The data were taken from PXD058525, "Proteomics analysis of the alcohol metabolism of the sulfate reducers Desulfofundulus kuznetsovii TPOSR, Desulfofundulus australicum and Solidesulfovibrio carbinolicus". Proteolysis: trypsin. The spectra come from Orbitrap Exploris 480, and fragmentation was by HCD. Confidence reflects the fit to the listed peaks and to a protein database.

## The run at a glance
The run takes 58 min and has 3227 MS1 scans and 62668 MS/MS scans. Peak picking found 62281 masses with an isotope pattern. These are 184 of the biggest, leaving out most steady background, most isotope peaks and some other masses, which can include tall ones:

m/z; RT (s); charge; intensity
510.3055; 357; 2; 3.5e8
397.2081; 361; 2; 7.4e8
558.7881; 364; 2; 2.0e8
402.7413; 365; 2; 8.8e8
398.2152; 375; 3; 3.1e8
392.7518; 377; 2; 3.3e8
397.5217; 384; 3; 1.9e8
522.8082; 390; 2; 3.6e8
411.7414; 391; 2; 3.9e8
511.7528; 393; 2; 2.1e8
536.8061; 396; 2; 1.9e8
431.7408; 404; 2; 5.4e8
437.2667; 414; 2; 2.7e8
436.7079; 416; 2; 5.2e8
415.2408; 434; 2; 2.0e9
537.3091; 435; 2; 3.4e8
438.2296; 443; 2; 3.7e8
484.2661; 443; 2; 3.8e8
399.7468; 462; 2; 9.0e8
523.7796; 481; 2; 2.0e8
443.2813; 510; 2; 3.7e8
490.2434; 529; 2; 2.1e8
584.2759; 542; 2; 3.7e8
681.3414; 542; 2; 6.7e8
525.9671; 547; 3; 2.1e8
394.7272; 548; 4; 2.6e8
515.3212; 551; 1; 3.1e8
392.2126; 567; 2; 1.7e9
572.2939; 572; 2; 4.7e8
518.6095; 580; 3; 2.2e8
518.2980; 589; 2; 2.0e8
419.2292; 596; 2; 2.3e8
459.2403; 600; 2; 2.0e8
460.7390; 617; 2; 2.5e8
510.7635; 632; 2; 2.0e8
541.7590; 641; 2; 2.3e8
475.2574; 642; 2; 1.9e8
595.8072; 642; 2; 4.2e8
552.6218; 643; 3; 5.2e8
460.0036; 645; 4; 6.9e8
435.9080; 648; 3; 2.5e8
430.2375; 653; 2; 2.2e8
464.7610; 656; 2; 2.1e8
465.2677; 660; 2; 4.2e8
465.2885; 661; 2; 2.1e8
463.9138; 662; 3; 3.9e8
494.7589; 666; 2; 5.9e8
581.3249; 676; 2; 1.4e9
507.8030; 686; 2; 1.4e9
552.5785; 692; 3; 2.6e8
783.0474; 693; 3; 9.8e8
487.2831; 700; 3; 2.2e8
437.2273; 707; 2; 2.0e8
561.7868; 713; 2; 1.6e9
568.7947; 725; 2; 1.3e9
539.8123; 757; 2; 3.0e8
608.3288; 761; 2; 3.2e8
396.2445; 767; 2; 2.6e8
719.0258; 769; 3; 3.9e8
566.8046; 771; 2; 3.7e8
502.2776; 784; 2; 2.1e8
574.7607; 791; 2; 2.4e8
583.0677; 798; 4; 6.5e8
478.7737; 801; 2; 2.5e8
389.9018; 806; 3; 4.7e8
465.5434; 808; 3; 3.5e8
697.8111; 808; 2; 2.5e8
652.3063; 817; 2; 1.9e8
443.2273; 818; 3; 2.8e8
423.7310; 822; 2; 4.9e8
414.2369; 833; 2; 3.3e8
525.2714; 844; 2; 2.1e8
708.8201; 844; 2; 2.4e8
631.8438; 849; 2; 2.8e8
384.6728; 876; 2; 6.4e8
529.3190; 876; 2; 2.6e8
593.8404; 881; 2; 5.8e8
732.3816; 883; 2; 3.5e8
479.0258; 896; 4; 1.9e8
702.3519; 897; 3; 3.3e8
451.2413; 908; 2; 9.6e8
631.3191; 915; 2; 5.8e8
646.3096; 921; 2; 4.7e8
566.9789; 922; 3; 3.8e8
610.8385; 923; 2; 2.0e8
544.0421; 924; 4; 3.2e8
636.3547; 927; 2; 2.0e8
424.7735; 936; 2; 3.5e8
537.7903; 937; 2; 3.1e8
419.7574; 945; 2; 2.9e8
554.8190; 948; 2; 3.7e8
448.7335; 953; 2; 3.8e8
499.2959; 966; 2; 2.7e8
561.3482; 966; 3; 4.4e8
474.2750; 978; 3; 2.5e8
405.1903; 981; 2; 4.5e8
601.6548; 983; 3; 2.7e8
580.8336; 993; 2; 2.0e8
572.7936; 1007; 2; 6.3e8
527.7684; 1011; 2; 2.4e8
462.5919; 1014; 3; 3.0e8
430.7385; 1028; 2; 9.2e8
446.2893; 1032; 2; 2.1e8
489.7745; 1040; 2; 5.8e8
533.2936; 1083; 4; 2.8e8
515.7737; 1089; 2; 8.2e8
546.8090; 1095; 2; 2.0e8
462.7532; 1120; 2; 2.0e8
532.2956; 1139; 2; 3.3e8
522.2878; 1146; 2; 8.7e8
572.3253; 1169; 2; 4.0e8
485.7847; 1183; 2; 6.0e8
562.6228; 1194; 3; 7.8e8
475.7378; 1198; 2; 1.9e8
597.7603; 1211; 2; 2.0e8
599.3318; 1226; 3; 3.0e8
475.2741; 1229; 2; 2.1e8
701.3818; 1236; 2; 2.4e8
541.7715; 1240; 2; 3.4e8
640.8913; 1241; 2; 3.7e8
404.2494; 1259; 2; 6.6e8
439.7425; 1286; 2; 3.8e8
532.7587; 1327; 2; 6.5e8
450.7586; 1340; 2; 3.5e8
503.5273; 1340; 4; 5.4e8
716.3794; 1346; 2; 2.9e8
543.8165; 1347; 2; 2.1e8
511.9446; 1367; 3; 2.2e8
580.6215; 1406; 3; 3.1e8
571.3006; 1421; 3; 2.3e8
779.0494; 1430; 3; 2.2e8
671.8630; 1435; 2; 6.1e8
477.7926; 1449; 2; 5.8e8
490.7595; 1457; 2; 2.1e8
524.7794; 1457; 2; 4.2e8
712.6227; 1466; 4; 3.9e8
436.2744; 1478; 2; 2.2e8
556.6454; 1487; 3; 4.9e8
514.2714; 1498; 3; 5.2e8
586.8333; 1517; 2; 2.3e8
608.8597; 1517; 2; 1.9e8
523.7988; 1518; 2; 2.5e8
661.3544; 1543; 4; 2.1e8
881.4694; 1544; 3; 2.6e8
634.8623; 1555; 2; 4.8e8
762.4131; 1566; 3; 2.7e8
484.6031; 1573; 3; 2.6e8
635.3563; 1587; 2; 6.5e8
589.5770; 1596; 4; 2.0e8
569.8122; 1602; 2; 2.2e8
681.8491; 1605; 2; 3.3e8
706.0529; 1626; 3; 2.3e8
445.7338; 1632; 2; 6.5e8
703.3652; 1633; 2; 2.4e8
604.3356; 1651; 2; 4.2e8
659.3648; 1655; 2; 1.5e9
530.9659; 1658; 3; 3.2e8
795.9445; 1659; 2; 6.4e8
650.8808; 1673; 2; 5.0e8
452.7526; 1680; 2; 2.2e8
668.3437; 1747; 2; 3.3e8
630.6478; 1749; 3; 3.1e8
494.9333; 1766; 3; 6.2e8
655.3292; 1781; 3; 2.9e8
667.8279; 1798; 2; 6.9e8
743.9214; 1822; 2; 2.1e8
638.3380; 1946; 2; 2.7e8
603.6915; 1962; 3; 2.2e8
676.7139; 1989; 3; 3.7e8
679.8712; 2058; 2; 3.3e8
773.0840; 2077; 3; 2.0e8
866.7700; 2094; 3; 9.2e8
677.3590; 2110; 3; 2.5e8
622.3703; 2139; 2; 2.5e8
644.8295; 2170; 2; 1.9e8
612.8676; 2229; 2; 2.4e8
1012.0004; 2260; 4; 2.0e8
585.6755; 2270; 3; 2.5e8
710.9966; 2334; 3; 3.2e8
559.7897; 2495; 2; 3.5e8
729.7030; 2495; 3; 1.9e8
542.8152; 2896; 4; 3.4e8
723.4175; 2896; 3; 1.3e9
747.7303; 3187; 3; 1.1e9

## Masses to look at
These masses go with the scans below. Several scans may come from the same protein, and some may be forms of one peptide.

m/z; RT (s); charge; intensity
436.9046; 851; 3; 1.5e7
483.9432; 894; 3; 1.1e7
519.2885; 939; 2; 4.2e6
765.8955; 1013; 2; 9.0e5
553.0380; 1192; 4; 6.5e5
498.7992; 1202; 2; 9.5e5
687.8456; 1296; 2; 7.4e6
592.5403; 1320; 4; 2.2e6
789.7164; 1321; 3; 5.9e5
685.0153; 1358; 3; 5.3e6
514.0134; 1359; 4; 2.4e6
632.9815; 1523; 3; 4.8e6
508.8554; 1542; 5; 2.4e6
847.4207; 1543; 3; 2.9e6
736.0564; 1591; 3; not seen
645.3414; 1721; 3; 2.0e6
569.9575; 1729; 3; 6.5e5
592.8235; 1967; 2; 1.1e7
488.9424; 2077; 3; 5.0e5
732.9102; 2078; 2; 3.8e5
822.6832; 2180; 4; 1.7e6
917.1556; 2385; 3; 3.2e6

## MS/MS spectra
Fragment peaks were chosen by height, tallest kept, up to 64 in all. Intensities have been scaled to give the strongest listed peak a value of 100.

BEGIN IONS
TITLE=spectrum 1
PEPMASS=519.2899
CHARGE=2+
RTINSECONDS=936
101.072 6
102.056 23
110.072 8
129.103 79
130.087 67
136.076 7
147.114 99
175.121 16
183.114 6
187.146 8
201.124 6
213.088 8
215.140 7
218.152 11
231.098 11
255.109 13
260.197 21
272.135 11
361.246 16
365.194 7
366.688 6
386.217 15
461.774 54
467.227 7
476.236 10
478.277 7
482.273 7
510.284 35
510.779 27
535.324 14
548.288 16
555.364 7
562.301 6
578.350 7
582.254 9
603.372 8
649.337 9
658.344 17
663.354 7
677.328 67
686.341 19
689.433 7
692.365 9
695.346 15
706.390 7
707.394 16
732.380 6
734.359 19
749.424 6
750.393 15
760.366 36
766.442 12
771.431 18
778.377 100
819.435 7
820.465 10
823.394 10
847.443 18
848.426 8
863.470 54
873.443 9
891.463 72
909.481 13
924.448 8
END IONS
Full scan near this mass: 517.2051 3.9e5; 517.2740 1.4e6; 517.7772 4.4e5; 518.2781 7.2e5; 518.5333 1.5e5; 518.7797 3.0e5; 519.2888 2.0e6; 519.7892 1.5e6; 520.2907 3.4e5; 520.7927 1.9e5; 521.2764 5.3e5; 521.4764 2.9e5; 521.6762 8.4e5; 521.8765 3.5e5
Assignments: 147.114 y1 | 260.197 y2 | 361.246 y3 | 603.372 y5 | 766.442 y6 | 461.774 y7^2+ | 272.135 b2 | 548.288 b4 | 677.328 b5 | 778.377 b6 | 891.463 b7 | 129.103 y1-H2O | 130.087 y1-NH3 | 255.109 b2-NH3 | 760.366 b6-H2O | 873.443 b7-H2O | 649.337 a5 | 863.470 a7 | 510.284 parent-H2O^2+ | 510.779 parent-NH3^2+ | 187.146 int(TL-CO) | 213.088 int(ET-H2O) | 215.140 int(TL) | 231.098 int(ET) | 562.301 int(RYLE) | 102.056 Imm-E | 136.076 Imm-Y
Putative peptide: DRYLETLK (prob. 99%)

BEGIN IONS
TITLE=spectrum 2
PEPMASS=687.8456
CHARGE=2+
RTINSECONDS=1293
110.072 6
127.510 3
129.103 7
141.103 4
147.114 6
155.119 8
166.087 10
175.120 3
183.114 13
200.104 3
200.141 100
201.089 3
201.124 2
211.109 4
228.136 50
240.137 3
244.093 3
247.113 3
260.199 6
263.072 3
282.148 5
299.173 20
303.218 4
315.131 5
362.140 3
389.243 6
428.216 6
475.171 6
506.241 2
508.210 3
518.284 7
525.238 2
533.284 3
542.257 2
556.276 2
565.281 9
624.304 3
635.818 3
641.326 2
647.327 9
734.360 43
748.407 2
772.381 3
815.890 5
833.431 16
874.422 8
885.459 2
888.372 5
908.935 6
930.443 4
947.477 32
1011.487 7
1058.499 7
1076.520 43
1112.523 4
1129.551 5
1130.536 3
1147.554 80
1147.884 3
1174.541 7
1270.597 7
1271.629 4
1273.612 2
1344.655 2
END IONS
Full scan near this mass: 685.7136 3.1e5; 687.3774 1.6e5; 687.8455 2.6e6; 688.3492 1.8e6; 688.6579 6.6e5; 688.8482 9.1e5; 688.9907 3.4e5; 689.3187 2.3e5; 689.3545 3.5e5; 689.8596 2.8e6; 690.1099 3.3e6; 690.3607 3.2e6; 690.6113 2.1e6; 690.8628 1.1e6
Assignments: 147.114 y1 | 260.199 y2 | 389.243 y3 | 518.284 y4 | 647.327 y5 | 734.360 y6 | 833.431 y7 | 947.477 y8 | 1076.520 y9 | 1147.554 y10 | 228.136 b2 | 299.173 b3 | 428.216 b4 | 542.257 b5 | 641.326 b6 | 129.103 y1-H2O | 930.443 y8-NH3 | 1058.499 y9-H2O | 1129.551 y10-H2O | 1130.536 y10-NH3 | 565.281 y10-H2O^2+ | 211.109 b2-NH3 | 282.148 b3-NH3 | 525.238 b5-NH3 | 624.304 b6-NH3 | 200.141 a2 | 201.089 int(AE) | 244.093 int(EN) | 315.131 int(AEN) | 475.171 int(SEEE)
Putative peptide: NLAENVSEEELK (prob. 99%)
Likely interfering peptide: VM[Oxidation]DASAQAVYHWGTGPGGSR [z=3] - 175.120 y1 | 247.113 b2 | 362.140 b3 | 874.422 y9 | 1011.487 y10 | 1174.541 y11 | 1273.612 y12 | 1344.655 y13

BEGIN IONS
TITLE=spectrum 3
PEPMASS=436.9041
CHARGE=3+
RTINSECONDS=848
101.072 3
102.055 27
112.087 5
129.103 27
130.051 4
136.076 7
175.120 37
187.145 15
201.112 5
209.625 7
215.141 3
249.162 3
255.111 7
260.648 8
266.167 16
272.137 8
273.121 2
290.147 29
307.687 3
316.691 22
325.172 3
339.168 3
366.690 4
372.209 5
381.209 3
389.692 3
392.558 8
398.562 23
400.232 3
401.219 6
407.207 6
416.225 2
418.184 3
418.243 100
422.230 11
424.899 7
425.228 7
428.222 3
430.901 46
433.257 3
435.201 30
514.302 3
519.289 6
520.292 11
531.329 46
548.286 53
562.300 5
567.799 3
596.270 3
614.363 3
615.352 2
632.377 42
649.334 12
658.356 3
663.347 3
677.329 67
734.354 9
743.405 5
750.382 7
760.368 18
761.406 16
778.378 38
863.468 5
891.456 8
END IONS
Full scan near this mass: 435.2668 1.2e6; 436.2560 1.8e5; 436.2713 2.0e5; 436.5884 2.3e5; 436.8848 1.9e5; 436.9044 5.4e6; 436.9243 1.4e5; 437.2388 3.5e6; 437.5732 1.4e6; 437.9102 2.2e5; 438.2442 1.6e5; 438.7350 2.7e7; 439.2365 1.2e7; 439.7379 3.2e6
Relative to scan 1, the neutral mass is about 271.13 Da heavier. Shared peaks include scan 1's b2, b4, b5, b6 and b7. Shifted by that mass: that scan's y1 to 418.243 (y3 here), y2 to 531.329 (y4 here), y3 to 632.377 (y5 here).
Assignments: 175.120 y1 | 290.147 y2 | 418.243 y3 | 209.625 y3^2+ | 531.329 y4 | 266.167 y4^2+ | 632.377 y5 | 316.691 y5^2+ | 381.209 y6^2+ | 519.289 y8^2+ | 398.562 y9^3+ | 272.137 b2 | 435.201 b3 | 548.286 b4 | 677.329 b5 | 339.168 b5^2+ | 778.378 b6 | 389.692 b6^2+ | 891.456 b7 | 567.799 b9^2+ | 273.121 y2-NH3 | 400.232 y3-H2O | 401.219 y3-NH3 | 201.112 y3-NH3^2+ | 514.302 y4-NH3 | 614.363 y5-H2O | 615.352 y5-NH3 | 307.687 y5-H2O^2+ | 743.405 y6-H2O | 372.209 y6-H2O^2+ | 255.111 b2-NH3 | 760.368 b6-H2O | 407.207 a3 | 520.292 a4 | 649.334 a5 | 750.382 a6 | 863.468 a7 | 430.901 parent-H2O^3+ | 187.145 int(TL-CO) | 215.141 int(TL) | 433.257 int(RYL) | 562.300 int(RYLE) | 102.055 Imm-E | 112.087 Imm-R-NH3 | 136.076 Imm-Y
Putative peptide: DRYLETLKDR (prob. 99%)

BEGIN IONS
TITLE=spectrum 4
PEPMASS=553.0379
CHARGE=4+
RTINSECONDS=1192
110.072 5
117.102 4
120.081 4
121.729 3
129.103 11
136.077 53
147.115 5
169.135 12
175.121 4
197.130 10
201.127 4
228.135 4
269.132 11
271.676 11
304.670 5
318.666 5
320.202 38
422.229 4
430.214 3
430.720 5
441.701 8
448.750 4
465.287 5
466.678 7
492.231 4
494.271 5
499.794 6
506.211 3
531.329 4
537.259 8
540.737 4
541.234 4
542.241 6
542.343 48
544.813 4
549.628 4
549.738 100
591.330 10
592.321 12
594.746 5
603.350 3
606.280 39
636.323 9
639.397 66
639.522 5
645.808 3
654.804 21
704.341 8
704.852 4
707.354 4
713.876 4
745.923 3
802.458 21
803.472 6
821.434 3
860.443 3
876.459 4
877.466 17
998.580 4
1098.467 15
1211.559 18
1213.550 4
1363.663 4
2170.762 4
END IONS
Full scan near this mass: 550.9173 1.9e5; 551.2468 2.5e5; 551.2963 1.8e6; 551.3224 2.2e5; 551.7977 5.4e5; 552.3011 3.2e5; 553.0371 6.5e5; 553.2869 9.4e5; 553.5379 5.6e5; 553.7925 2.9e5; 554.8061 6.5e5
Assignments: 175.121 y1 | 542.343 y5 | 271.676 y5^2+ | 639.397 y6 | 320.202 y6^2+ | 802.458 y7 | 998.580 y9 | 499.794 y9^2+ | 422.229 b3 | 537.259 b4 | 269.132 b4^2+ | 636.323 b5 | 318.666 b5^2+ | 441.701 b7^2+ | 1098.467 b9 | 549.738 b9^2+ | 1211.559 b10 | 606.280 b10^2+ | 654.804 b11^2+ | 704.341 b12^2+ | 540.737 b9-H2O^2+ | 645.808 b11-H2O^2+ | 169.135 int(PV-CO) | 197.130 int(PV) | 465.287 int(PPAAK) | 110.072 Imm-H | 136.077 Imm-Y | 541.234 b9-H2O^2+ isotope
Putative peptide: RQHDVMDTDLPVYPPAAKR (prob. 99%)

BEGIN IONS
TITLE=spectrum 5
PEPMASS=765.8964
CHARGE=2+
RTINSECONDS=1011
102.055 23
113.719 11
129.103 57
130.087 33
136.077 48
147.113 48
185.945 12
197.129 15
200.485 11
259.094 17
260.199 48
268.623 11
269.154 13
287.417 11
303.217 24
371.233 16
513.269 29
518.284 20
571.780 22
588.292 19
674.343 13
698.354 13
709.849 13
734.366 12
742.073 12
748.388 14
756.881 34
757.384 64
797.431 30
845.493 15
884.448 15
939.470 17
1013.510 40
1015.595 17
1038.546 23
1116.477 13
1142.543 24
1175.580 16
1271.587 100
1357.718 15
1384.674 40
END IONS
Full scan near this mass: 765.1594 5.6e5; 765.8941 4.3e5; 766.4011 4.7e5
Against scan 2, this peptide measures about 156.10 Da heavier. The peaks in common include scan 2's y1, y2, y4 and y6. Moved by the same mass: that scan's b5 to 698.354 (b6 here), b6 to 797.431 (b7 here).
Assignments: 147.113 y1 | 260.199 y2 | 518.284 y4 | 734.366 y6 | 698.354 b6 | 797.431 b7 | 884.448 b8 | 1013.510 b9 | 1142.543 b10 | 571.780 b10^2+ | 1271.587 b11 | 1384.674 b12 | 129.103 y1-H2O | 130.087 y1-NH3 | 371.233 y3-H2O | 756.881 parent-H2O^2+ | 757.384 parent-NH3^2+ | 259.094 int(EE) | 102.055 Imm-E
Putative peptide: RNLAENVSEEELK (prob. 99%)

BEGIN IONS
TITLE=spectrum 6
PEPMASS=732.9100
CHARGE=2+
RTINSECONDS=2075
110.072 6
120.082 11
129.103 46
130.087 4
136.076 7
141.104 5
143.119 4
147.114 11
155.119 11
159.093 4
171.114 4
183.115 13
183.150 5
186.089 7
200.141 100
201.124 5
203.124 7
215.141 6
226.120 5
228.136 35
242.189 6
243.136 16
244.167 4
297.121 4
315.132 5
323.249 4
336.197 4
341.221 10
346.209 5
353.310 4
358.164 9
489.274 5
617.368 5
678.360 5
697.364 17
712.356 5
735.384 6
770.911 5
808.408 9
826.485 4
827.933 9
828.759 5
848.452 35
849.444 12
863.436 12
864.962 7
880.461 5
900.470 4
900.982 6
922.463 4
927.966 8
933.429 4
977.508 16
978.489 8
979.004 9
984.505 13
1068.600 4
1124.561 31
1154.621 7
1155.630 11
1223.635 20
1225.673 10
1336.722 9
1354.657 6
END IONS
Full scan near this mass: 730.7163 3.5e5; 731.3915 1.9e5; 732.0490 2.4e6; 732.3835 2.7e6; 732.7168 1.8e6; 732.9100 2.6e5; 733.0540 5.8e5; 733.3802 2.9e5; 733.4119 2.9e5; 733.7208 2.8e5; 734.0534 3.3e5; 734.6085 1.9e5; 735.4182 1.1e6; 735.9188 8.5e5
Assignments: 848.452 y7 | 1124.561 y9 | 1223.635 y10 | 1336.722 y11 | 242.189 b2 | 617.368 b5 | 323.249 b3-H2O | 120.082 Imm-F
Putative peptide: KLVFEPFANPFR (prob. 90%)

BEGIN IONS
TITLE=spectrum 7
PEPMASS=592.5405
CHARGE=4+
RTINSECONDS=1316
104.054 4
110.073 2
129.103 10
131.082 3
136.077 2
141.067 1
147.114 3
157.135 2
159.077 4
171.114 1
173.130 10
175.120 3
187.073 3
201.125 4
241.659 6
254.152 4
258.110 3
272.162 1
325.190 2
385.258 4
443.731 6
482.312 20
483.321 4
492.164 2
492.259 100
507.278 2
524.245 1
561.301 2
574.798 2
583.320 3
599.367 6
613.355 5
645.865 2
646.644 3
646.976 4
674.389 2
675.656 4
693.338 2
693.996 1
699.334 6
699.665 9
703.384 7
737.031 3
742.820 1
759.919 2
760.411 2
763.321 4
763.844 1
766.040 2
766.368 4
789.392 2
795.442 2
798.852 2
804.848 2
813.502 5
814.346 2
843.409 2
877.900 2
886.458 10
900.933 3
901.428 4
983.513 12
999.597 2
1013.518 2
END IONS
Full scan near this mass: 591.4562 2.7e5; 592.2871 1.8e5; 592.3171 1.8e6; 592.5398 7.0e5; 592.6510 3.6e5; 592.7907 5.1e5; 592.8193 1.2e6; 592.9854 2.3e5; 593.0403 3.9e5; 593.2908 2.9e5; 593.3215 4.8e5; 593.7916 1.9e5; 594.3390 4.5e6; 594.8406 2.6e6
Assignments: 175.120 y1 | 385.258 y3 | 482.312 y4 | 241.659 y4^2+ | 613.355 y5 | 843.409 y13^2+ | 900.933 y14^2+ | 646.644 y15^3+ | 675.656 y16^3+ | 699.334 y17^3+ | 737.031 y18^3+ | 766.040 y19^3+ | 159.077 b2 | 272.162 b3 | 763.321 b13^2+ | 877.900 b15^2+ | 141.067 b2-H2O | 254.152 b3-H2O | 325.190 b4-H2O | 804.848 b14-H2O^2+ | 131.082 a2 | 104.054 Imm-M | 110.073 Imm-H | 136.077 Imm-Y | 646.976 y15^3+ isotope | 699.665 y17^3+ isotope | 766.368 y19^3+ isotope | 901.428 y14^2+ isotope
Putative peptide: ASLASHDYYRDDMTKMPPLR (prob. 99%)
Likely interfering peptide: ADAIDYQSVTLPAQKR [z=3] - 187.073 b2 | 258.110 b3 | 599.367 y5 | 813.502 y7 | 999.597 y9

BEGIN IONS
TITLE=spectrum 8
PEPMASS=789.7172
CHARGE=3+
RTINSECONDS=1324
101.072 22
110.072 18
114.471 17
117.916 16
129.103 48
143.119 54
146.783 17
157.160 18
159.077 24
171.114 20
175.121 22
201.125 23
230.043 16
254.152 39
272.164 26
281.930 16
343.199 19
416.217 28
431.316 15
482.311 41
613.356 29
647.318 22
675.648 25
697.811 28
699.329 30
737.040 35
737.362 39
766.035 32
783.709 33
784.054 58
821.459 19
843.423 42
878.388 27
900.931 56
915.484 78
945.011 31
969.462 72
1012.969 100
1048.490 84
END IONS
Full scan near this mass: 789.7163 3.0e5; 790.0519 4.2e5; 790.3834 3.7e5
The same neutral mass as scan 7, at another charge and at about the same time. Recurring here: scan 7's b3, y1, y4, y5, y13^2+, y14^2+, y17^3+ and y19^3+.
Assignments: 175.121 y1 | 482.311 y4 | 613.356 y5 | 843.423 y13^2+ | 900.931 y14^2+ | 969.462 y15^2+ | 1012.969 y16^2+ | 1048.490 y17^2+ | 699.329 y17^3+ | 766.035 y19^3+ | 159.077 b2 | 272.164 b3 | 343.199 b4 | 697.811 b12^2+ | 254.152 b3-H2O | 783.709 parent-H2O^3+ | 784.054 parent-NH3^3+ | 201.125 int(SL) | 110.072 Imm-H
Putative peptide: ASLASHDYYRDDMTKMPPLR (prob. 99%)

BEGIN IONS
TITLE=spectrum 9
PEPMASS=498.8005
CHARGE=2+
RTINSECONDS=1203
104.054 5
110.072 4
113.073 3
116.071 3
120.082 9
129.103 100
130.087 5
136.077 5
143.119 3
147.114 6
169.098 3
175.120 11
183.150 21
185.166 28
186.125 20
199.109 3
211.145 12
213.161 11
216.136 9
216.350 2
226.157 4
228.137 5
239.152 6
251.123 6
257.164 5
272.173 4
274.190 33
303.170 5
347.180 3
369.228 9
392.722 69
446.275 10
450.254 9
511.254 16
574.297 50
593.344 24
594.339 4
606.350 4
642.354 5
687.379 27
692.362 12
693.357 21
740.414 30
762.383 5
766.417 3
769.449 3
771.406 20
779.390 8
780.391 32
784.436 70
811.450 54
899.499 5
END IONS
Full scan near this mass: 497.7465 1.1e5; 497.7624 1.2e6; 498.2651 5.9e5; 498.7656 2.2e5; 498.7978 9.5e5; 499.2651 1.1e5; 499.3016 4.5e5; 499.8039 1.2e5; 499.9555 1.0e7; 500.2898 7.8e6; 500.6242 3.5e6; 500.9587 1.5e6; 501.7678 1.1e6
Assignments: 175.120 y1 | 274.190 y2 | 574.297 y5 | 687.379 y6 | 784.436 y7 | 392.722 y7^2+ | 213.161 b2 | 257.164 y2-NH3 | 185.166 a2 | 511.254 int(PLGQD)
Putative peptide: VLPLGQDVR (prob. 85%)

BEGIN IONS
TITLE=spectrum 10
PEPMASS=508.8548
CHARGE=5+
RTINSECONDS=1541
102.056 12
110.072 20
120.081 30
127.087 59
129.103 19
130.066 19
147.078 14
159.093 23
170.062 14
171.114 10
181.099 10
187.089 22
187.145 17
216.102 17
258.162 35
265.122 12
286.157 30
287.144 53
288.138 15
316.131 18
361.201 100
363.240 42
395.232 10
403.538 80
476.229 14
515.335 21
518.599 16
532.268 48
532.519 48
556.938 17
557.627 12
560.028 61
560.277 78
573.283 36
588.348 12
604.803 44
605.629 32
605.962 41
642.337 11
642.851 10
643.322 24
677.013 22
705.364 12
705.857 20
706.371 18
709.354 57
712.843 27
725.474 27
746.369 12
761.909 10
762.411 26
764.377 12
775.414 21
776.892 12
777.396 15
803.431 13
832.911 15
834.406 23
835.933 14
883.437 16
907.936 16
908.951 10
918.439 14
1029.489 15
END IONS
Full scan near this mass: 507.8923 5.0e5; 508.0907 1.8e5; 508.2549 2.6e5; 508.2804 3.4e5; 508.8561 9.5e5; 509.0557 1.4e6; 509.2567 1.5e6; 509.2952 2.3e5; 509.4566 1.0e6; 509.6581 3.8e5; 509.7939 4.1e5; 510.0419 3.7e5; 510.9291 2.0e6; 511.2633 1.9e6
Assignments: 361.201 y2 | 476.229 y3 | 573.283 y4 | 287.144 y4^2+ | 604.803 y10^2+ | 403.538 y10^3+ | 712.843 y12^2+ | 776.892 y13^2+ | 834.406 y14^2+ | 907.936 y15^2+ | 605.629 y15^3+ | 643.322 y16^3+ | 677.013 y17^3+ | 709.354 y18^3+ | 286.157 b2 | 258.162 a2 | 288.138 int(WE-CO) | 316.131 int(WE) | 102.056 Imm-E | 110.072 Imm-H | 120.081 Imm-F | 159.093 Imm-W | 605.962 y15^3+ isotope | 777.396 y13^2+ isotope
Putative peptide: VWEPTLFDKTDSRPTGHPDWR (prob. 99%)

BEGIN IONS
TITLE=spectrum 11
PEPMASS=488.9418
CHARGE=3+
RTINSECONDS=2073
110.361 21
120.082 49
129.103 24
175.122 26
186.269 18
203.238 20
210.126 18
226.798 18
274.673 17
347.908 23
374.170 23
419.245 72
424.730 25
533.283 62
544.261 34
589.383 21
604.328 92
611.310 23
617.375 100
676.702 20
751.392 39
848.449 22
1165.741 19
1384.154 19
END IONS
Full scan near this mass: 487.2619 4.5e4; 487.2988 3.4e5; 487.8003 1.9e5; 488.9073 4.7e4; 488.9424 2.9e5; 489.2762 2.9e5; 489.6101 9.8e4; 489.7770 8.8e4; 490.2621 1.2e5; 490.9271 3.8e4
Assignments: 175.122 y1 | 419.245 y3 | 210.126 y3^2+ | 533.283 y4 | 604.328 y5 | 751.392 y6 | 848.449 y7 | 424.730 y7^2+ | 617.375 b5 | 120.082 Imm-F
Putative peptide: KLVFEPFANPFR (prob. 99%)

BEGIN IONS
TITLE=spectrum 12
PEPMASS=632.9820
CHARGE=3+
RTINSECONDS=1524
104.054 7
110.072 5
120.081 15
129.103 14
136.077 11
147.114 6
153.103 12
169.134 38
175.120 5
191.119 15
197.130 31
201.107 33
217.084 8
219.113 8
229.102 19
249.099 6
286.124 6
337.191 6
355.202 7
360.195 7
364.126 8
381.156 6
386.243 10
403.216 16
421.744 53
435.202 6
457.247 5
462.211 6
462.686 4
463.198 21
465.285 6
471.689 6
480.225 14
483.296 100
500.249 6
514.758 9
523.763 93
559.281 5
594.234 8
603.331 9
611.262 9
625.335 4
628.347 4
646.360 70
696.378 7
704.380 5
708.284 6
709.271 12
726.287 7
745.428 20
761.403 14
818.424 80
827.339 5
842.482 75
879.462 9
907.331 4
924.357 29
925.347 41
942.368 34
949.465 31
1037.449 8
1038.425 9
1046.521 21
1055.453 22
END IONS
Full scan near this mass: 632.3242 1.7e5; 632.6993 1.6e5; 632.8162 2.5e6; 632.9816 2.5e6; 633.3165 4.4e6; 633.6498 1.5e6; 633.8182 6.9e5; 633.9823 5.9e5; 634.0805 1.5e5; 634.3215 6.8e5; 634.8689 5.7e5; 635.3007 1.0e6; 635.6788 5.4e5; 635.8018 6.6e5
Assignments: 147.114 y1 | 386.243 y4 | 483.296 y5 | 646.360 y6 | 745.428 y7 | 842.482 y8 | 421.744 y8^2+ | 381.156 b3 | 480.225 b4 | 611.262 b5 | 726.287 b6 | 827.339 b7 | 942.368 b8 | 471.689 b8^2+ | 1055.453 b9 | 129.103 y1-H2O | 249.099 b2-NH3 | 364.126 b3-NH3 | 462.211 b4-H2O | 463.198 b4-NH3 | 594.234 b5-NH3 | 708.284 b6-H2O | 709.271 b6-NH3 | 924.357 b8-H2O | 925.347 b8-NH3 | 462.686 b8-H2O^2+ | 1037.449 b9-H2O | 1038.425 b9-NH3 | 169.134 int(PV-CO) | 197.130 int(PV) | 217.084 int(DT) | 337.191 int(PPAA) | 360.195 int(PVY) | 457.247 int(PVYP) | 625.335 int(PVYPPA) | 104.054 Imm-M | 110.072 Imm-H | 136.077 Imm-Y
Putative peptide: QHDVMDTDLPVYPPAAK (prob. 99%)

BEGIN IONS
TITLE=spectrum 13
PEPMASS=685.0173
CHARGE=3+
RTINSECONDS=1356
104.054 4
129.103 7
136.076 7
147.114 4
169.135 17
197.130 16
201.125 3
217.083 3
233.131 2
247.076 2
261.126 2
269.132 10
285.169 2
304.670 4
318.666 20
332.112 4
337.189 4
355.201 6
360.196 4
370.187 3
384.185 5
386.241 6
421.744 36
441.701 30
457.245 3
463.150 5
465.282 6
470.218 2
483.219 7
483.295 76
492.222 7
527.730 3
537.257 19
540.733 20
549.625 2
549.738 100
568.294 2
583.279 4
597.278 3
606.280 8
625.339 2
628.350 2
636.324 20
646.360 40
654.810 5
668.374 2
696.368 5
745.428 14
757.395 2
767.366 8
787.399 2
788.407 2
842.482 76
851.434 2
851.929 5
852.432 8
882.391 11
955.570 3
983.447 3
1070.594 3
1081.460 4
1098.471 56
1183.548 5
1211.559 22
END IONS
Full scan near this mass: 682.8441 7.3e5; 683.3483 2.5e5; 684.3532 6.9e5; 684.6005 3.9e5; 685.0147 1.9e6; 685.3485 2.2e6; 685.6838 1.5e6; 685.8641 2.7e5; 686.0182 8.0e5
Compared with scan 4, this peptide measures about 156.09 Da lighter. Recurring here: scan 4's b5, b5^2+, b7^2+, b9, b9^2+, b10, b10^2+ and b11^2+. Moved by the same mass, divided by the ion's charge: scan 4's y5 to 386.241 (y4 here), y6 to 483.295 (y5 here), y7 to 646.360 (y6 here), y9 to 842.482 (y8 here), y9^2+ to 421.744 (y8^2+ here).
Assignments: 147.114 y1 | 386.241 y4 | 483.295 y5 | 646.360 y6 | 745.428 y7 | 842.482 y8 | 421.744 y8^2+ | 955.570 y9 | 1070.594 y10 | 285.169 b2 | 537.257 b4 | 269.132 b4^2+ | 636.324 b5 | 318.666 b5^2+ | 767.366 b6 | 384.185 b6^2+ | 882.391 b7 | 441.701 b7^2+ | 983.447 b8 | 492.222 b8^2+ | 1098.471 b9 | 549.738 b9^2+ | 1211.559 b10 | 606.280 b10^2+ | 654.810 b11^2+ | 129.103 y1-H2O | 201.125 y2-NH3 | 483.219 b8-H2O^2+ | 540.733 b9-H2O^2+ | 597.278 b10-H2O^2+ | 169.135 int(PV-CO) | 197.130 int(PV) | 217.083 int(DT) | 233.131 int(YP-CO) | 247.076 int(MD) | 261.126 int(YP) | 332.112 int(DTD) | 337.189 int(PPAA) | 360.196 int(PVY) | 457.245 int(PVYP) | 463.150 int(MDTD) | 625.339 int(PVYPPA) | 104.054 Imm-M | 136.076 Imm-Y
Putative peptide: RQHDVMDTDLPVYPPAAK (prob. 99%)

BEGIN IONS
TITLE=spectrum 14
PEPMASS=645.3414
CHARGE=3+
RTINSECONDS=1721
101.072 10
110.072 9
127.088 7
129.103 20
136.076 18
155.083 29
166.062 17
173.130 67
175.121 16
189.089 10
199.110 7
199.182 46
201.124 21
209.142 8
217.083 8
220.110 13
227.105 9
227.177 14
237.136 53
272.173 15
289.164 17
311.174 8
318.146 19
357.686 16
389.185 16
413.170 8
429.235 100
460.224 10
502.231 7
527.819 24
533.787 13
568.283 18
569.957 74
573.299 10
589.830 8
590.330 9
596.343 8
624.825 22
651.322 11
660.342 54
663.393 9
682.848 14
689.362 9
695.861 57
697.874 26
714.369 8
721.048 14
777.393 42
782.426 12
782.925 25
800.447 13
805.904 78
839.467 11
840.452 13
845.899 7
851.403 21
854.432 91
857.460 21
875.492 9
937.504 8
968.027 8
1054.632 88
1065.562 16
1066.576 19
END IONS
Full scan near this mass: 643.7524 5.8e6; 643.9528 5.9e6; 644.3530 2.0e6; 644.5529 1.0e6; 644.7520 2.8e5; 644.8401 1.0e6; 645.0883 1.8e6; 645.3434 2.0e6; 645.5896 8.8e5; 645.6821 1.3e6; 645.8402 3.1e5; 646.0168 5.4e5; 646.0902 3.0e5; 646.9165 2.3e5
Assignments: 175.121 y1 | 289.164 y2 | 857.460 y7 | 429.235 y7^2+ | 568.283 y9^2+ | 624.825 y10^2+ | 660.342 y11^2+ | 695.861 y12^2+ | 777.393 y13^2+ | 805.904 y14^2+ | 854.432 y15^2+ | 569.957 y15^3+ | 227.177 b2 | 199.182 a2 | 127.088 int(PG-CO) | 155.083 int(PG) | 318.146 int(PGY) | 389.185 int(PGYA) | 460.224 int(PGYAA) | 136.076 Imm-Y
Putative peptide: LLPGYAALYDPSRVENR (prob. 90%)

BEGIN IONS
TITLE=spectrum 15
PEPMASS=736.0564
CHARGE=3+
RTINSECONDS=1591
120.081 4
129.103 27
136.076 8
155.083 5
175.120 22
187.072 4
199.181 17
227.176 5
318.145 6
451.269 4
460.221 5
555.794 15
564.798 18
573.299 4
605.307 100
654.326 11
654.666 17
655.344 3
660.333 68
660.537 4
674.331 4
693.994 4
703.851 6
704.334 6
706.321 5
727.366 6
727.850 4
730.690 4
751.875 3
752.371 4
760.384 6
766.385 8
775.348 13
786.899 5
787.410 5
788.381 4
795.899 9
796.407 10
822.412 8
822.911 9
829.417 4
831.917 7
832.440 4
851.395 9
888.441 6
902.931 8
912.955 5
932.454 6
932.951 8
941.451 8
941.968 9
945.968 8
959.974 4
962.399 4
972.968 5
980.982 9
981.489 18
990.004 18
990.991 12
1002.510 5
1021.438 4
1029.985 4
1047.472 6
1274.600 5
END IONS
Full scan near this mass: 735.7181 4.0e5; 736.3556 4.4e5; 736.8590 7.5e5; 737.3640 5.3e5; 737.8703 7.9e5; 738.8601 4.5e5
Assignments: 175.120 y1 | 564.798 y9^2+ | 703.851 y11^2+ | 760.384 y12^2+ | 795.899 y13^2+ | 912.955 y15^2+ | 941.451 y16^2+ | 990.004 y17^2+ | 660.333 y17^3+ | 227.176 b2 | 555.794 y9-H2O^2+ | 751.875 y12-NH3^2+ | 786.899 y13-H2O^2+ | 822.412 y14-H2O^2+ | 822.911 y14-NH3^2+ | 932.454 y16-H2O^2+ | 932.951 y16-NH3^2+ | 980.982 y17-H2O^2+ | 981.489 y17-NH3^2+ | 199.181 a2 | 318.145 int(PGY) | 460.221 int(PGYAA) | 136.076 Imm-Y | 752.371 y12-NH3^2+ isotope | 796.407 y13^2+ isotope
Putative peptide: LLPGYAALYDPSRVENRDR with an M+1 precursor (prob. 90%)

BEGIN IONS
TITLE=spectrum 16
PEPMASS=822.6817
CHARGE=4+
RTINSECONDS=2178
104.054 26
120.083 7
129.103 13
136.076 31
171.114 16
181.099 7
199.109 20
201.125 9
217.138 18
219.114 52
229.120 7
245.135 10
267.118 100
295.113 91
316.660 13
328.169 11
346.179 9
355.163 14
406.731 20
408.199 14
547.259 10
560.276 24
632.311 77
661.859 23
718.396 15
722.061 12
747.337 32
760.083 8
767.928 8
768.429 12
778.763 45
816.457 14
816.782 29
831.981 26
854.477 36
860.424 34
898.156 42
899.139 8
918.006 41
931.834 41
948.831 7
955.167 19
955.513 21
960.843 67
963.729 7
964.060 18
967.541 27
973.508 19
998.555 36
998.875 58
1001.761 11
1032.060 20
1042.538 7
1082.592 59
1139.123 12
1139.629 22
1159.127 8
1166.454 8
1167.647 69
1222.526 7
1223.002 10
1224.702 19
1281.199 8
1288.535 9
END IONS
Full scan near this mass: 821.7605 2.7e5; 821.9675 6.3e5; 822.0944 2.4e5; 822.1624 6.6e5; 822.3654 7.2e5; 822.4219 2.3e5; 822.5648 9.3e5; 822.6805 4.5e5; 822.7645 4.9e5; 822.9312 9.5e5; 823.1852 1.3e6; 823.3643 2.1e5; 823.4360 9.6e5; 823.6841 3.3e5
Assignments: 406.731 y7^2+ | 661.859 y12^2+ | 718.396 y13^2+ | 767.928 y14^2+ | 831.981 y15^2+ | 918.006 y17^2+ | 967.541 y18^2+ | 1032.060 y19^2+ | 1082.592 y20^2+ | 722.061 y20^3+ | 1139.123 y21^2+ | 1167.647 y22^2+ | 778.763 y22^3+ | 816.457 y23^3+ | 1281.199 y24^2+ | 854.477 y24^3+ | 898.156 y25^3+ | 931.834 y26^3+ | 960.843 y27^3+ | 998.555 y28^3+ | 295.113 b2 | 408.199 b3 | 1159.127 y22-NH3^2+ | 267.118 a2 | 171.114 int(LG) | 201.125 int(IS) | 217.138 int(MI-CO) | 229.120 int(EV) | 245.135 int(MI) | 104.054 Imm-M | 136.076 Imm-Y | 768.429 y14^2+ isotope | 1139.629 y21^2+ isotope
Putative peptide: YMISTMNLGLTEVGDKVLPLGQDVRNPNGR (prob. 99%)

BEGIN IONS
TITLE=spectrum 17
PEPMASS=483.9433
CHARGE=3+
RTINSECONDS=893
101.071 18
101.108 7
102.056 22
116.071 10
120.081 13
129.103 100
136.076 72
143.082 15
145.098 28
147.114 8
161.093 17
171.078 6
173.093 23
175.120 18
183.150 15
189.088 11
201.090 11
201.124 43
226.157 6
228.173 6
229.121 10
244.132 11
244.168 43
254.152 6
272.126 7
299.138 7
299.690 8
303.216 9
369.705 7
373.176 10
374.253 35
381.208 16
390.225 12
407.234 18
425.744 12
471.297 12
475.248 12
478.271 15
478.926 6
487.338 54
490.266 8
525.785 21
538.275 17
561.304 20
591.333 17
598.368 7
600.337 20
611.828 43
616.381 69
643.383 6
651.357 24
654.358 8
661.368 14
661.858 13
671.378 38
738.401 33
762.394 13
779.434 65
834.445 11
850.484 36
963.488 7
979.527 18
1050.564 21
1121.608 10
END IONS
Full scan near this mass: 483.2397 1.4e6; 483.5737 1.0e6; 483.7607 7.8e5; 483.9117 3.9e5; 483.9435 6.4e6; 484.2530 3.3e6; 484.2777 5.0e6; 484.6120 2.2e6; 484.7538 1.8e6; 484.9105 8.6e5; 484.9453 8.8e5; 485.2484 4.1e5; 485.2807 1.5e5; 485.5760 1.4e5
Assignments: 175.120 y1 | 303.216 y2 | 374.253 y3 | 487.338 y4 | 616.381 y5 | 390.225 y6^2+ | 850.484 y7 | 425.744 y7^2+ | 979.527 y8 | 490.266 y8^2+ | 1050.564 y9 | 525.785 y9^2+ | 1121.608 y10 | 561.304 y10^2+ | 611.828 y11^2+ | 661.368 y12^2+ | 228.173 b2 | 471.297 b5 | 600.337 b6 | 671.378 b7 | 834.445 b8 | 963.488 b9 | 598.368 y5-H2O | 299.690 y5-H2O^2+ | 101.108 a1 | 643.383 a7 | 478.271 parent-NH3^3+ | 143.082 int(AA) | 145.098 int(TA-CO) | 173.093 int(TA) | 201.090 int(AE) | 201.124 int(VT) | 244.132 int(TAA) | 272.126 int(AAE) | 373.176 int(TAAE) | 102.056 Imm-E | 136.076 Imm-Y
Putative peptide: KVTAAEAYELAKR (prob. 99%)

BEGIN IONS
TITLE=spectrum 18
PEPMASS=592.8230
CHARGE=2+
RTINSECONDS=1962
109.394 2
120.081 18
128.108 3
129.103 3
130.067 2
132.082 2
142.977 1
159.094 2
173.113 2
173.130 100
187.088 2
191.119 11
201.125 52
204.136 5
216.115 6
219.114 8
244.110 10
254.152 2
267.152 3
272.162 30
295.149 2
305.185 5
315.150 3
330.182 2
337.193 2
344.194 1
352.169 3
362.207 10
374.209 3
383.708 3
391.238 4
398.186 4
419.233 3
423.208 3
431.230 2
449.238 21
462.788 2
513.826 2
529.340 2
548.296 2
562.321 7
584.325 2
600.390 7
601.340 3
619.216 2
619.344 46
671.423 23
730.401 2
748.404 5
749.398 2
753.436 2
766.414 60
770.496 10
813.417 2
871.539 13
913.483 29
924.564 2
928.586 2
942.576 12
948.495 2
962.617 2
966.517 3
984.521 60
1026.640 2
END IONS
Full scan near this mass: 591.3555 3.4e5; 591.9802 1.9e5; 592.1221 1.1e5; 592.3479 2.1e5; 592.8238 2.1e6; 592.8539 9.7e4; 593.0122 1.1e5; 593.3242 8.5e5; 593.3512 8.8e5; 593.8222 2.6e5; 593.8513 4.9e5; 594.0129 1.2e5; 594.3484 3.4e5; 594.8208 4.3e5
Assignments: 204.136 y2 | 305.185 y3 | 362.207 y4 | 449.238 y5 | 562.321 y6 | 619.344 y7 | 766.414 y8 | 383.708 y8^2+ | 913.483 y9 | 984.521 y10 | 201.125 b2 | 272.162 b3 | 419.233 b4 | 129.103 y1-H2O | 344.194 y4-H2O | 431.230 y5-H2O | 601.340 y7-H2O | 748.404 y8-H2O | 966.517 y10-H2O | 254.152 b3-H2O | 548.296 b5-H2O | 173.130 a2 | 391.238 a4 | 191.119 int(AF-CO) | 219.114 int(AF) | 352.169 int(FFG) | 423.208 int(AFFG) | 120.081 Imm-F
Putative peptide: SIAFFGLSGTGK (prob. 99%)
Likely interfering peptide: GWATVAALQLR [z=2] - 244.110 b2 | 315.150 b3 | 600.390 y5 | 671.423 y6 | 770.496 y7 | 871.539 y8 | 942.576 y9

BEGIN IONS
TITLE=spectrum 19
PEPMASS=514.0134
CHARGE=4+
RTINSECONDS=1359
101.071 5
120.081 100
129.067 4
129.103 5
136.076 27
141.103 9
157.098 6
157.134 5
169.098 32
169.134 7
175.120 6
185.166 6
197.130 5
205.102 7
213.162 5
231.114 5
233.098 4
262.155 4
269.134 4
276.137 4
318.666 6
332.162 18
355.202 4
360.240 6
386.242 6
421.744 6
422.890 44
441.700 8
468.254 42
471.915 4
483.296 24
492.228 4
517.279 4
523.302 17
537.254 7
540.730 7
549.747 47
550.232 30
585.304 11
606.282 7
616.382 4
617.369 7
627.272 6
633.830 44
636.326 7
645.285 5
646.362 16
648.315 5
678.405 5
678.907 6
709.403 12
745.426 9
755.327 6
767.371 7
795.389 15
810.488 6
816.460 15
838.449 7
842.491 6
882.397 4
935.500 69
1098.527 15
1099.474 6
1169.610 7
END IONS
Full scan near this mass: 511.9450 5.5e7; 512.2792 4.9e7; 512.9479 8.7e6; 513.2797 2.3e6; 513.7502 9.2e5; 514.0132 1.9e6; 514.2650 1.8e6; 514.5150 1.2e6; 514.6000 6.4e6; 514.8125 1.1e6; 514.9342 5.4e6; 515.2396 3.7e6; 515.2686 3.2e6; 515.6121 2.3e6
Same neutral mass as scan 13, in a different charge state and at about the same time. Shared peaks include scan 13's b9^2+, b10^2+, y4, y5, y6, y7, y8 and y8^2+.
Assignments: 386.242 y4 | 483.296 y5 | 646.362 y6 | 745.426 y7 | 842.491 y8 | 421.744 y8^2+ | 537.254 b4 | 269.134 b4^2+ | 636.326 b5 | 318.666 b5^2+ | 767.371 b6 | 882.397 b7 | 441.700 b7^2+ | 492.228 b8^2+ | 549.747 b9^2+ | 606.282 b10^2+ | 129.103 y1-H2O | 540.730 b9-H2O^2+ | 101.071 Imm-Q | 136.076 Imm-Y
Putative peptide: RQHDVMDTDLPVYPPAAK (prob. 99%)
Likely interfering peptide: GAFPAYPESVYGKR [z=3] - 129.067 b2 | 175.120 y1 | 276.137 b3 | 360.240 y3 | 523.302 y4 | 709.403 y6 | 838.449 y7 | 935.500 y8 | 1169.610 y10

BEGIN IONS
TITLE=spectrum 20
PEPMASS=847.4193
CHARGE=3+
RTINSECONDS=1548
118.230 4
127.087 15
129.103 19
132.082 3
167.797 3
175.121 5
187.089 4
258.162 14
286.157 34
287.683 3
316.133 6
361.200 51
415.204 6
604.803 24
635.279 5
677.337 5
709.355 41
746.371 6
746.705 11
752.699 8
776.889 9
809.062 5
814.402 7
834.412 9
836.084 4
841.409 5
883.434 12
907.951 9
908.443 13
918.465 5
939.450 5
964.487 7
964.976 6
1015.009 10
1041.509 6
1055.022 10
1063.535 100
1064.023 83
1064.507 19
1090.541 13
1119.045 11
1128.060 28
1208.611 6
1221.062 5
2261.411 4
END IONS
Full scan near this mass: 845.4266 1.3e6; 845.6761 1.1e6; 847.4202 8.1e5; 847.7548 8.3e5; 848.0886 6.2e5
The same neutral mass as scan 10, at another charge and at about the same time. The peaks in common include that scan's b2, y2, y10^2+, y13^2+, y14^2+, y15^2+ and y18^3+.
Assignments: 175.121 y1 | 361.200 y2 | 1208.611 y10 | 604.803 y10^2+ | 776.889 y13^2+ | 834.412 y14^2+ | 907.951 y15^2+ | 964.487 y16^2+ | 1015.009 y17^2+ | 1063.535 y18^2+ | 709.355 y18^3+ | 1128.060 y19^2+ | 814.402 y20^3+ | 286.157 b2 | 415.204 b3 | 1090.541 b19^2+ | 1055.022 y18-NH3^2+ | 1119.045 y19-H2O^2+ | 258.162 a2 | 841.409 parent-H2O^3+ | 316.133 int(WE)
Putative peptide: VWEPTLFDKTDSRPTGHPDWR (prob. 99%)

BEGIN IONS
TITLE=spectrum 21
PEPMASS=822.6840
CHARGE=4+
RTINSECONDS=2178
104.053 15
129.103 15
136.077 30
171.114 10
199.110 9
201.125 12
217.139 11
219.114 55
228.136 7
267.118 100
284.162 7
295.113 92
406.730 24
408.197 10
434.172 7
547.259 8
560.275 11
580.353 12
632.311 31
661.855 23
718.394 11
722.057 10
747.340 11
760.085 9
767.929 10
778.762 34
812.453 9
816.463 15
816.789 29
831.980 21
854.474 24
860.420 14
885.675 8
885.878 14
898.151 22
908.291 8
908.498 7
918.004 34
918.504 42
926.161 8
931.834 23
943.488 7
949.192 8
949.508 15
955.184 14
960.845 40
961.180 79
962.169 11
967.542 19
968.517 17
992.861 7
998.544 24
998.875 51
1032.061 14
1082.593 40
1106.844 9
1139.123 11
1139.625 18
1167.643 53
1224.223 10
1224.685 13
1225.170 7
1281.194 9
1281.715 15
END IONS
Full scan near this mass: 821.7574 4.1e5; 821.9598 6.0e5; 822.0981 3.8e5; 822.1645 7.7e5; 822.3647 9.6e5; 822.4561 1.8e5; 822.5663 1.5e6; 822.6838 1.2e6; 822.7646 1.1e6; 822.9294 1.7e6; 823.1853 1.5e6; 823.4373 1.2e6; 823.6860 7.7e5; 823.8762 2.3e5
Same precursor as scan 16 and at about the same time. Recurring here: scan 16's y22^3+, y23^3+, y24^2+, y24^3+, y25^3+, y26^3+, y27^3+ and y28^3+.
Assignments: 812.453 y7 | 406.730 y7^2+ | 661.855 y12^2+ | 718.394 y13^2+ | 767.929 y14^2+ | 831.980 y15^2+ | 918.004 y17^2+ | 967.542 y18^2+ | 1032.061 y19^2+ | 1082.593 y20^2+ | 722.057 y20^3+ | 1139.123 y21^2+ | 1167.643 y22^2+ | 778.762 y22^3+ | 816.463 y23^3+ | 1281.194 y24^2+ | 854.474 y24^3+ | 898.151 y25^3+ | 931.834 y26^3+ | 960.845 y27^3+ | 998.544 y28^3+ | 295.113 b2 | 408.197 b3 | 267.118 a2 | 171.114 int(LG) | 201.125 int(IS) | 228.136 int(NL) | 434.172 int(STMN) | 104.053 Imm-M | 136.077 Imm-Y | 918.504 y17^2+ isotope | 961.180 y27^3+ isotope | 998.875 y28^3+ isotope | 1139.625 y21^2+ isotope
Putative peptide: YMISTMNLGLTEVGDKVLPLGQDVRNPNGR (prob. 99%)

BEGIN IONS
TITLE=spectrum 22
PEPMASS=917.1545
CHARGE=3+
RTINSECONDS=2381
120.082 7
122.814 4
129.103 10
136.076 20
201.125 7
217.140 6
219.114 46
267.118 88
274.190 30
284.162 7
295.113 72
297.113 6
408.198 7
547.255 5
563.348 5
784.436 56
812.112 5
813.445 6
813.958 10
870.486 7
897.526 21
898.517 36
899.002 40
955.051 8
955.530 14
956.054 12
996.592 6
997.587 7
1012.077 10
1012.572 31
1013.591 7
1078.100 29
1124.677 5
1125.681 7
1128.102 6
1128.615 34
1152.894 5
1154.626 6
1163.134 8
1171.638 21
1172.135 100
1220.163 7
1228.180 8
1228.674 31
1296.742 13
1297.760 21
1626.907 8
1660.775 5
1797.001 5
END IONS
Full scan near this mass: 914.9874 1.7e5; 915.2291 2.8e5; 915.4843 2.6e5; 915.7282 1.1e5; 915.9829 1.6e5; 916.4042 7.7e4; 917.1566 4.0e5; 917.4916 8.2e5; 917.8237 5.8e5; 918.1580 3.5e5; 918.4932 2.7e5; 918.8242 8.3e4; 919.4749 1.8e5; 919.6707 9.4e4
Against scan 16, this peptide measures about 538.26 Da lighter. Recurring here: that scan's b2 and b3. Moved by the same mass, divided by the ion's charge: that scan's y22^2+ to 898.517 (y17^2+ here), y24^2+ to 1012.077 (y19^2+ here).
Assignments: 274.190 y2 | 784.436 y7 | 897.526 y8 | 996.592 y9 | 1124.677 y10 | 1296.742 y12 | 813.445 y15^2+ | 898.517 y17^2+ | 955.051 y18^2+ | 1012.077 y19^2+ | 1128.102 y21^2+ | 1171.638 y22^2+ | 1228.180 y23^2+ | 295.113 b2 | 408.198 b3 | 1163.134 y22-NH3^2+ | 1172.135 b22-H2O^2+ | 267.118 a2 | 201.125 int(IS) | 136.076 Imm-Y | 997.587 y9 isotope | 1125.681 y10 isotope
Putative peptide: YMISTMNLGLTEVGDKVLPLGQDVR (prob. 99%)

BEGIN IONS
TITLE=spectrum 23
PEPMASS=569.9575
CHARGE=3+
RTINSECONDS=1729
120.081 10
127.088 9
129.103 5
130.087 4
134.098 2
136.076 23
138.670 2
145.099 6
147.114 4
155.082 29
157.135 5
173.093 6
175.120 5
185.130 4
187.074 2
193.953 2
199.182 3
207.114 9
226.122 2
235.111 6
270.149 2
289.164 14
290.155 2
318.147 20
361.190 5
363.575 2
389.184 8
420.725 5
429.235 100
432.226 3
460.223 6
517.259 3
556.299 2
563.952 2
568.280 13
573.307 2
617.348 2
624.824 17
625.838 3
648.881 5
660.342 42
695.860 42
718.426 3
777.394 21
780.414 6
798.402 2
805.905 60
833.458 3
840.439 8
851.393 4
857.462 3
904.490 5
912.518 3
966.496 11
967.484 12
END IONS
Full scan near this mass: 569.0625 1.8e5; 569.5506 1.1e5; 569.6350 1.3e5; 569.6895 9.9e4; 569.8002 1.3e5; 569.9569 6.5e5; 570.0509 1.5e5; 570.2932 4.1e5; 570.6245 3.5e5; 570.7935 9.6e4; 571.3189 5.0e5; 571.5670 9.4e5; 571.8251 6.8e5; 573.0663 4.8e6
Compared with scan 14, this peptide measures about 226.15 Da lighter. Recurring here: that scan's y7, y7^2+, y9^2+, y10^2+, y11^2+, y12^2+, y13^2+ and y14^2+.
Assignments: 175.120 y1 | 289.164 y2 | 857.462 y7 | 429.235 y7^2+ | 568.280 y9^2+ | 624.824 y10^2+ | 660.342 y11^2+ | 695.860 y12^2+ | 777.394 y13^2+ | 805.905 y14^2+ | 155.082 b2 | 318.147 b3 | 389.184 b4 | 460.223 b5 | 573.307 b6 | 851.393 b8 | 840.439 y7-NH3 | 420.725 y7-NH3^2+ | 127.088 a2 | 361.190 a4 | 432.226 a5 | 563.952 parent-H2O^3+ | 157.135 int(AL-CO) | 185.130 int(AL) | 207.114 int(YA-CO) | 235.111 int(YA) | 136.076 Imm-Y
Putative peptide: PGYAALYDPSRVENR (prob. 99%)

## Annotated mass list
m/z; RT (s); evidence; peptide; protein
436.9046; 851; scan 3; DRYLETLKDR; phosphoenolpyruvate carboxykinase (ATP) (A0A4P6HLF3)
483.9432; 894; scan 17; KVTAAEAYELAKR; phosphoenolpyruvate carboxykinase (ATP) (A0A4P6HLF3)
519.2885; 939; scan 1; DRYLETLK; phosphoenolpyruvate carboxykinase (ATP) (A0A4P6HLF3)
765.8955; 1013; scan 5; RNLAENVSEEELK; phosphoenolpyruvate carboxykinase (ATP) (A0A4P6HLF3)
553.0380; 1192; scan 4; RQHDVMDTDLPVYPPAAKR; phosphoenolpyruvate carboxykinase (ATP) (A0A4P6HLF3)
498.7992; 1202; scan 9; VLPLGQDVR; phosphoenolpyruvate carboxykinase (ATP) (A0A4P6HLF3)
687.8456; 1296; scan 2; NLAENVSEEELK; phosphoenolpyruvate carboxykinase (ATP) (A0A4P6HLF3)
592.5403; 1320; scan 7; ASLASHDYYRDDMTKMPPLR; phosphoenolpyruvate carboxykinase (ATP) (A0A4P6HLF3)
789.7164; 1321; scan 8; ASLASHDYYRDDMTKMPPLR; phosphoenolpyruvate carboxykinase (ATP) (A0A4P6HLF3)
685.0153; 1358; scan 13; RQHDVMDTDLPVYPPAAK; phosphoenolpyruvate carboxykinase (ATP) (A0A4P6HLF3)
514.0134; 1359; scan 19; RQHDVMDTDLPVYPPAAK; phosphoenolpyruvate carboxykinase (ATP) (A0A4P6HLF3)
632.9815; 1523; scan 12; QHDVMDTDLPVYPPAAK; phosphoenolpyruvate carboxykinase (ATP) (A0A4P6HLF3)
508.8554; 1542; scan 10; VWEPTLFDKTDSRPTGHPDWR; phosphoenolpyruvate carboxykinase (ATP) (A0A4P6HLF3)
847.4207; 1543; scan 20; VWEPTLFDKTDSRPTGHPDWR; phosphoenolpyruvate carboxykinase (ATP) (A0A4P6HLF3)
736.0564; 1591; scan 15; LLPGYAALYDPSRVENRDR with an M+1 precursor; phosphoenolpyruvate carboxykinase (ATP) (A0A4P6HLF3)
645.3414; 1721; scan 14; LLPGYAALYDPSRVENR; phosphoenolpyruvate carboxykinase (ATP) (A0A4P6HLF3)
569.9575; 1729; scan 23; PGYAALYDPSRVENR; phosphoenolpyruvate carboxykinase (ATP) (A0A4P6HLF3)
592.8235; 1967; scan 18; SIAFFGLSGTGK; phosphoenolpyruvate carboxykinase (ATP) (A0A4P6HLF3)
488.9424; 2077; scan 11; KLVFEPFANPFR; phosphoenolpyruvate carboxykinase (ATP) (A0A4P6HLF3)
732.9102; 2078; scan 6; KLVFEPFANPFR; phosphoenolpyruvate carboxykinase (ATP) (A0A4P6HLF3)
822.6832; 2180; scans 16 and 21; YMISTMNLGLTEVGDKVLPLGQDVRNPNGR; phosphoenolpyruvate carboxykinase (ATP) (A0A4P6HLF3)
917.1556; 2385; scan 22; YMISTMNLGLTEVGDKVLPLGQDVR; phosphoenolpyruvate carboxykinase (ATP) (A0A4P6HLF3)

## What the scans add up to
- Scans 1, 2, 3, 4, 5, 6, 7, 8, 9, 10, 11, 12, 13, 14, 15, 16, 17, 18, 19, 20, 21, 22 and 23: 18 peptides of phosphoenolpyruvate carboxykinase (ATP) (C3Y92_12355, A0A4P6HLF3, Solidesulfovibrio carbinolicus). These scans cover residues 2-21, 35-65, 265-276, 314-364, 417-441 and 520-546 of its 577 residues.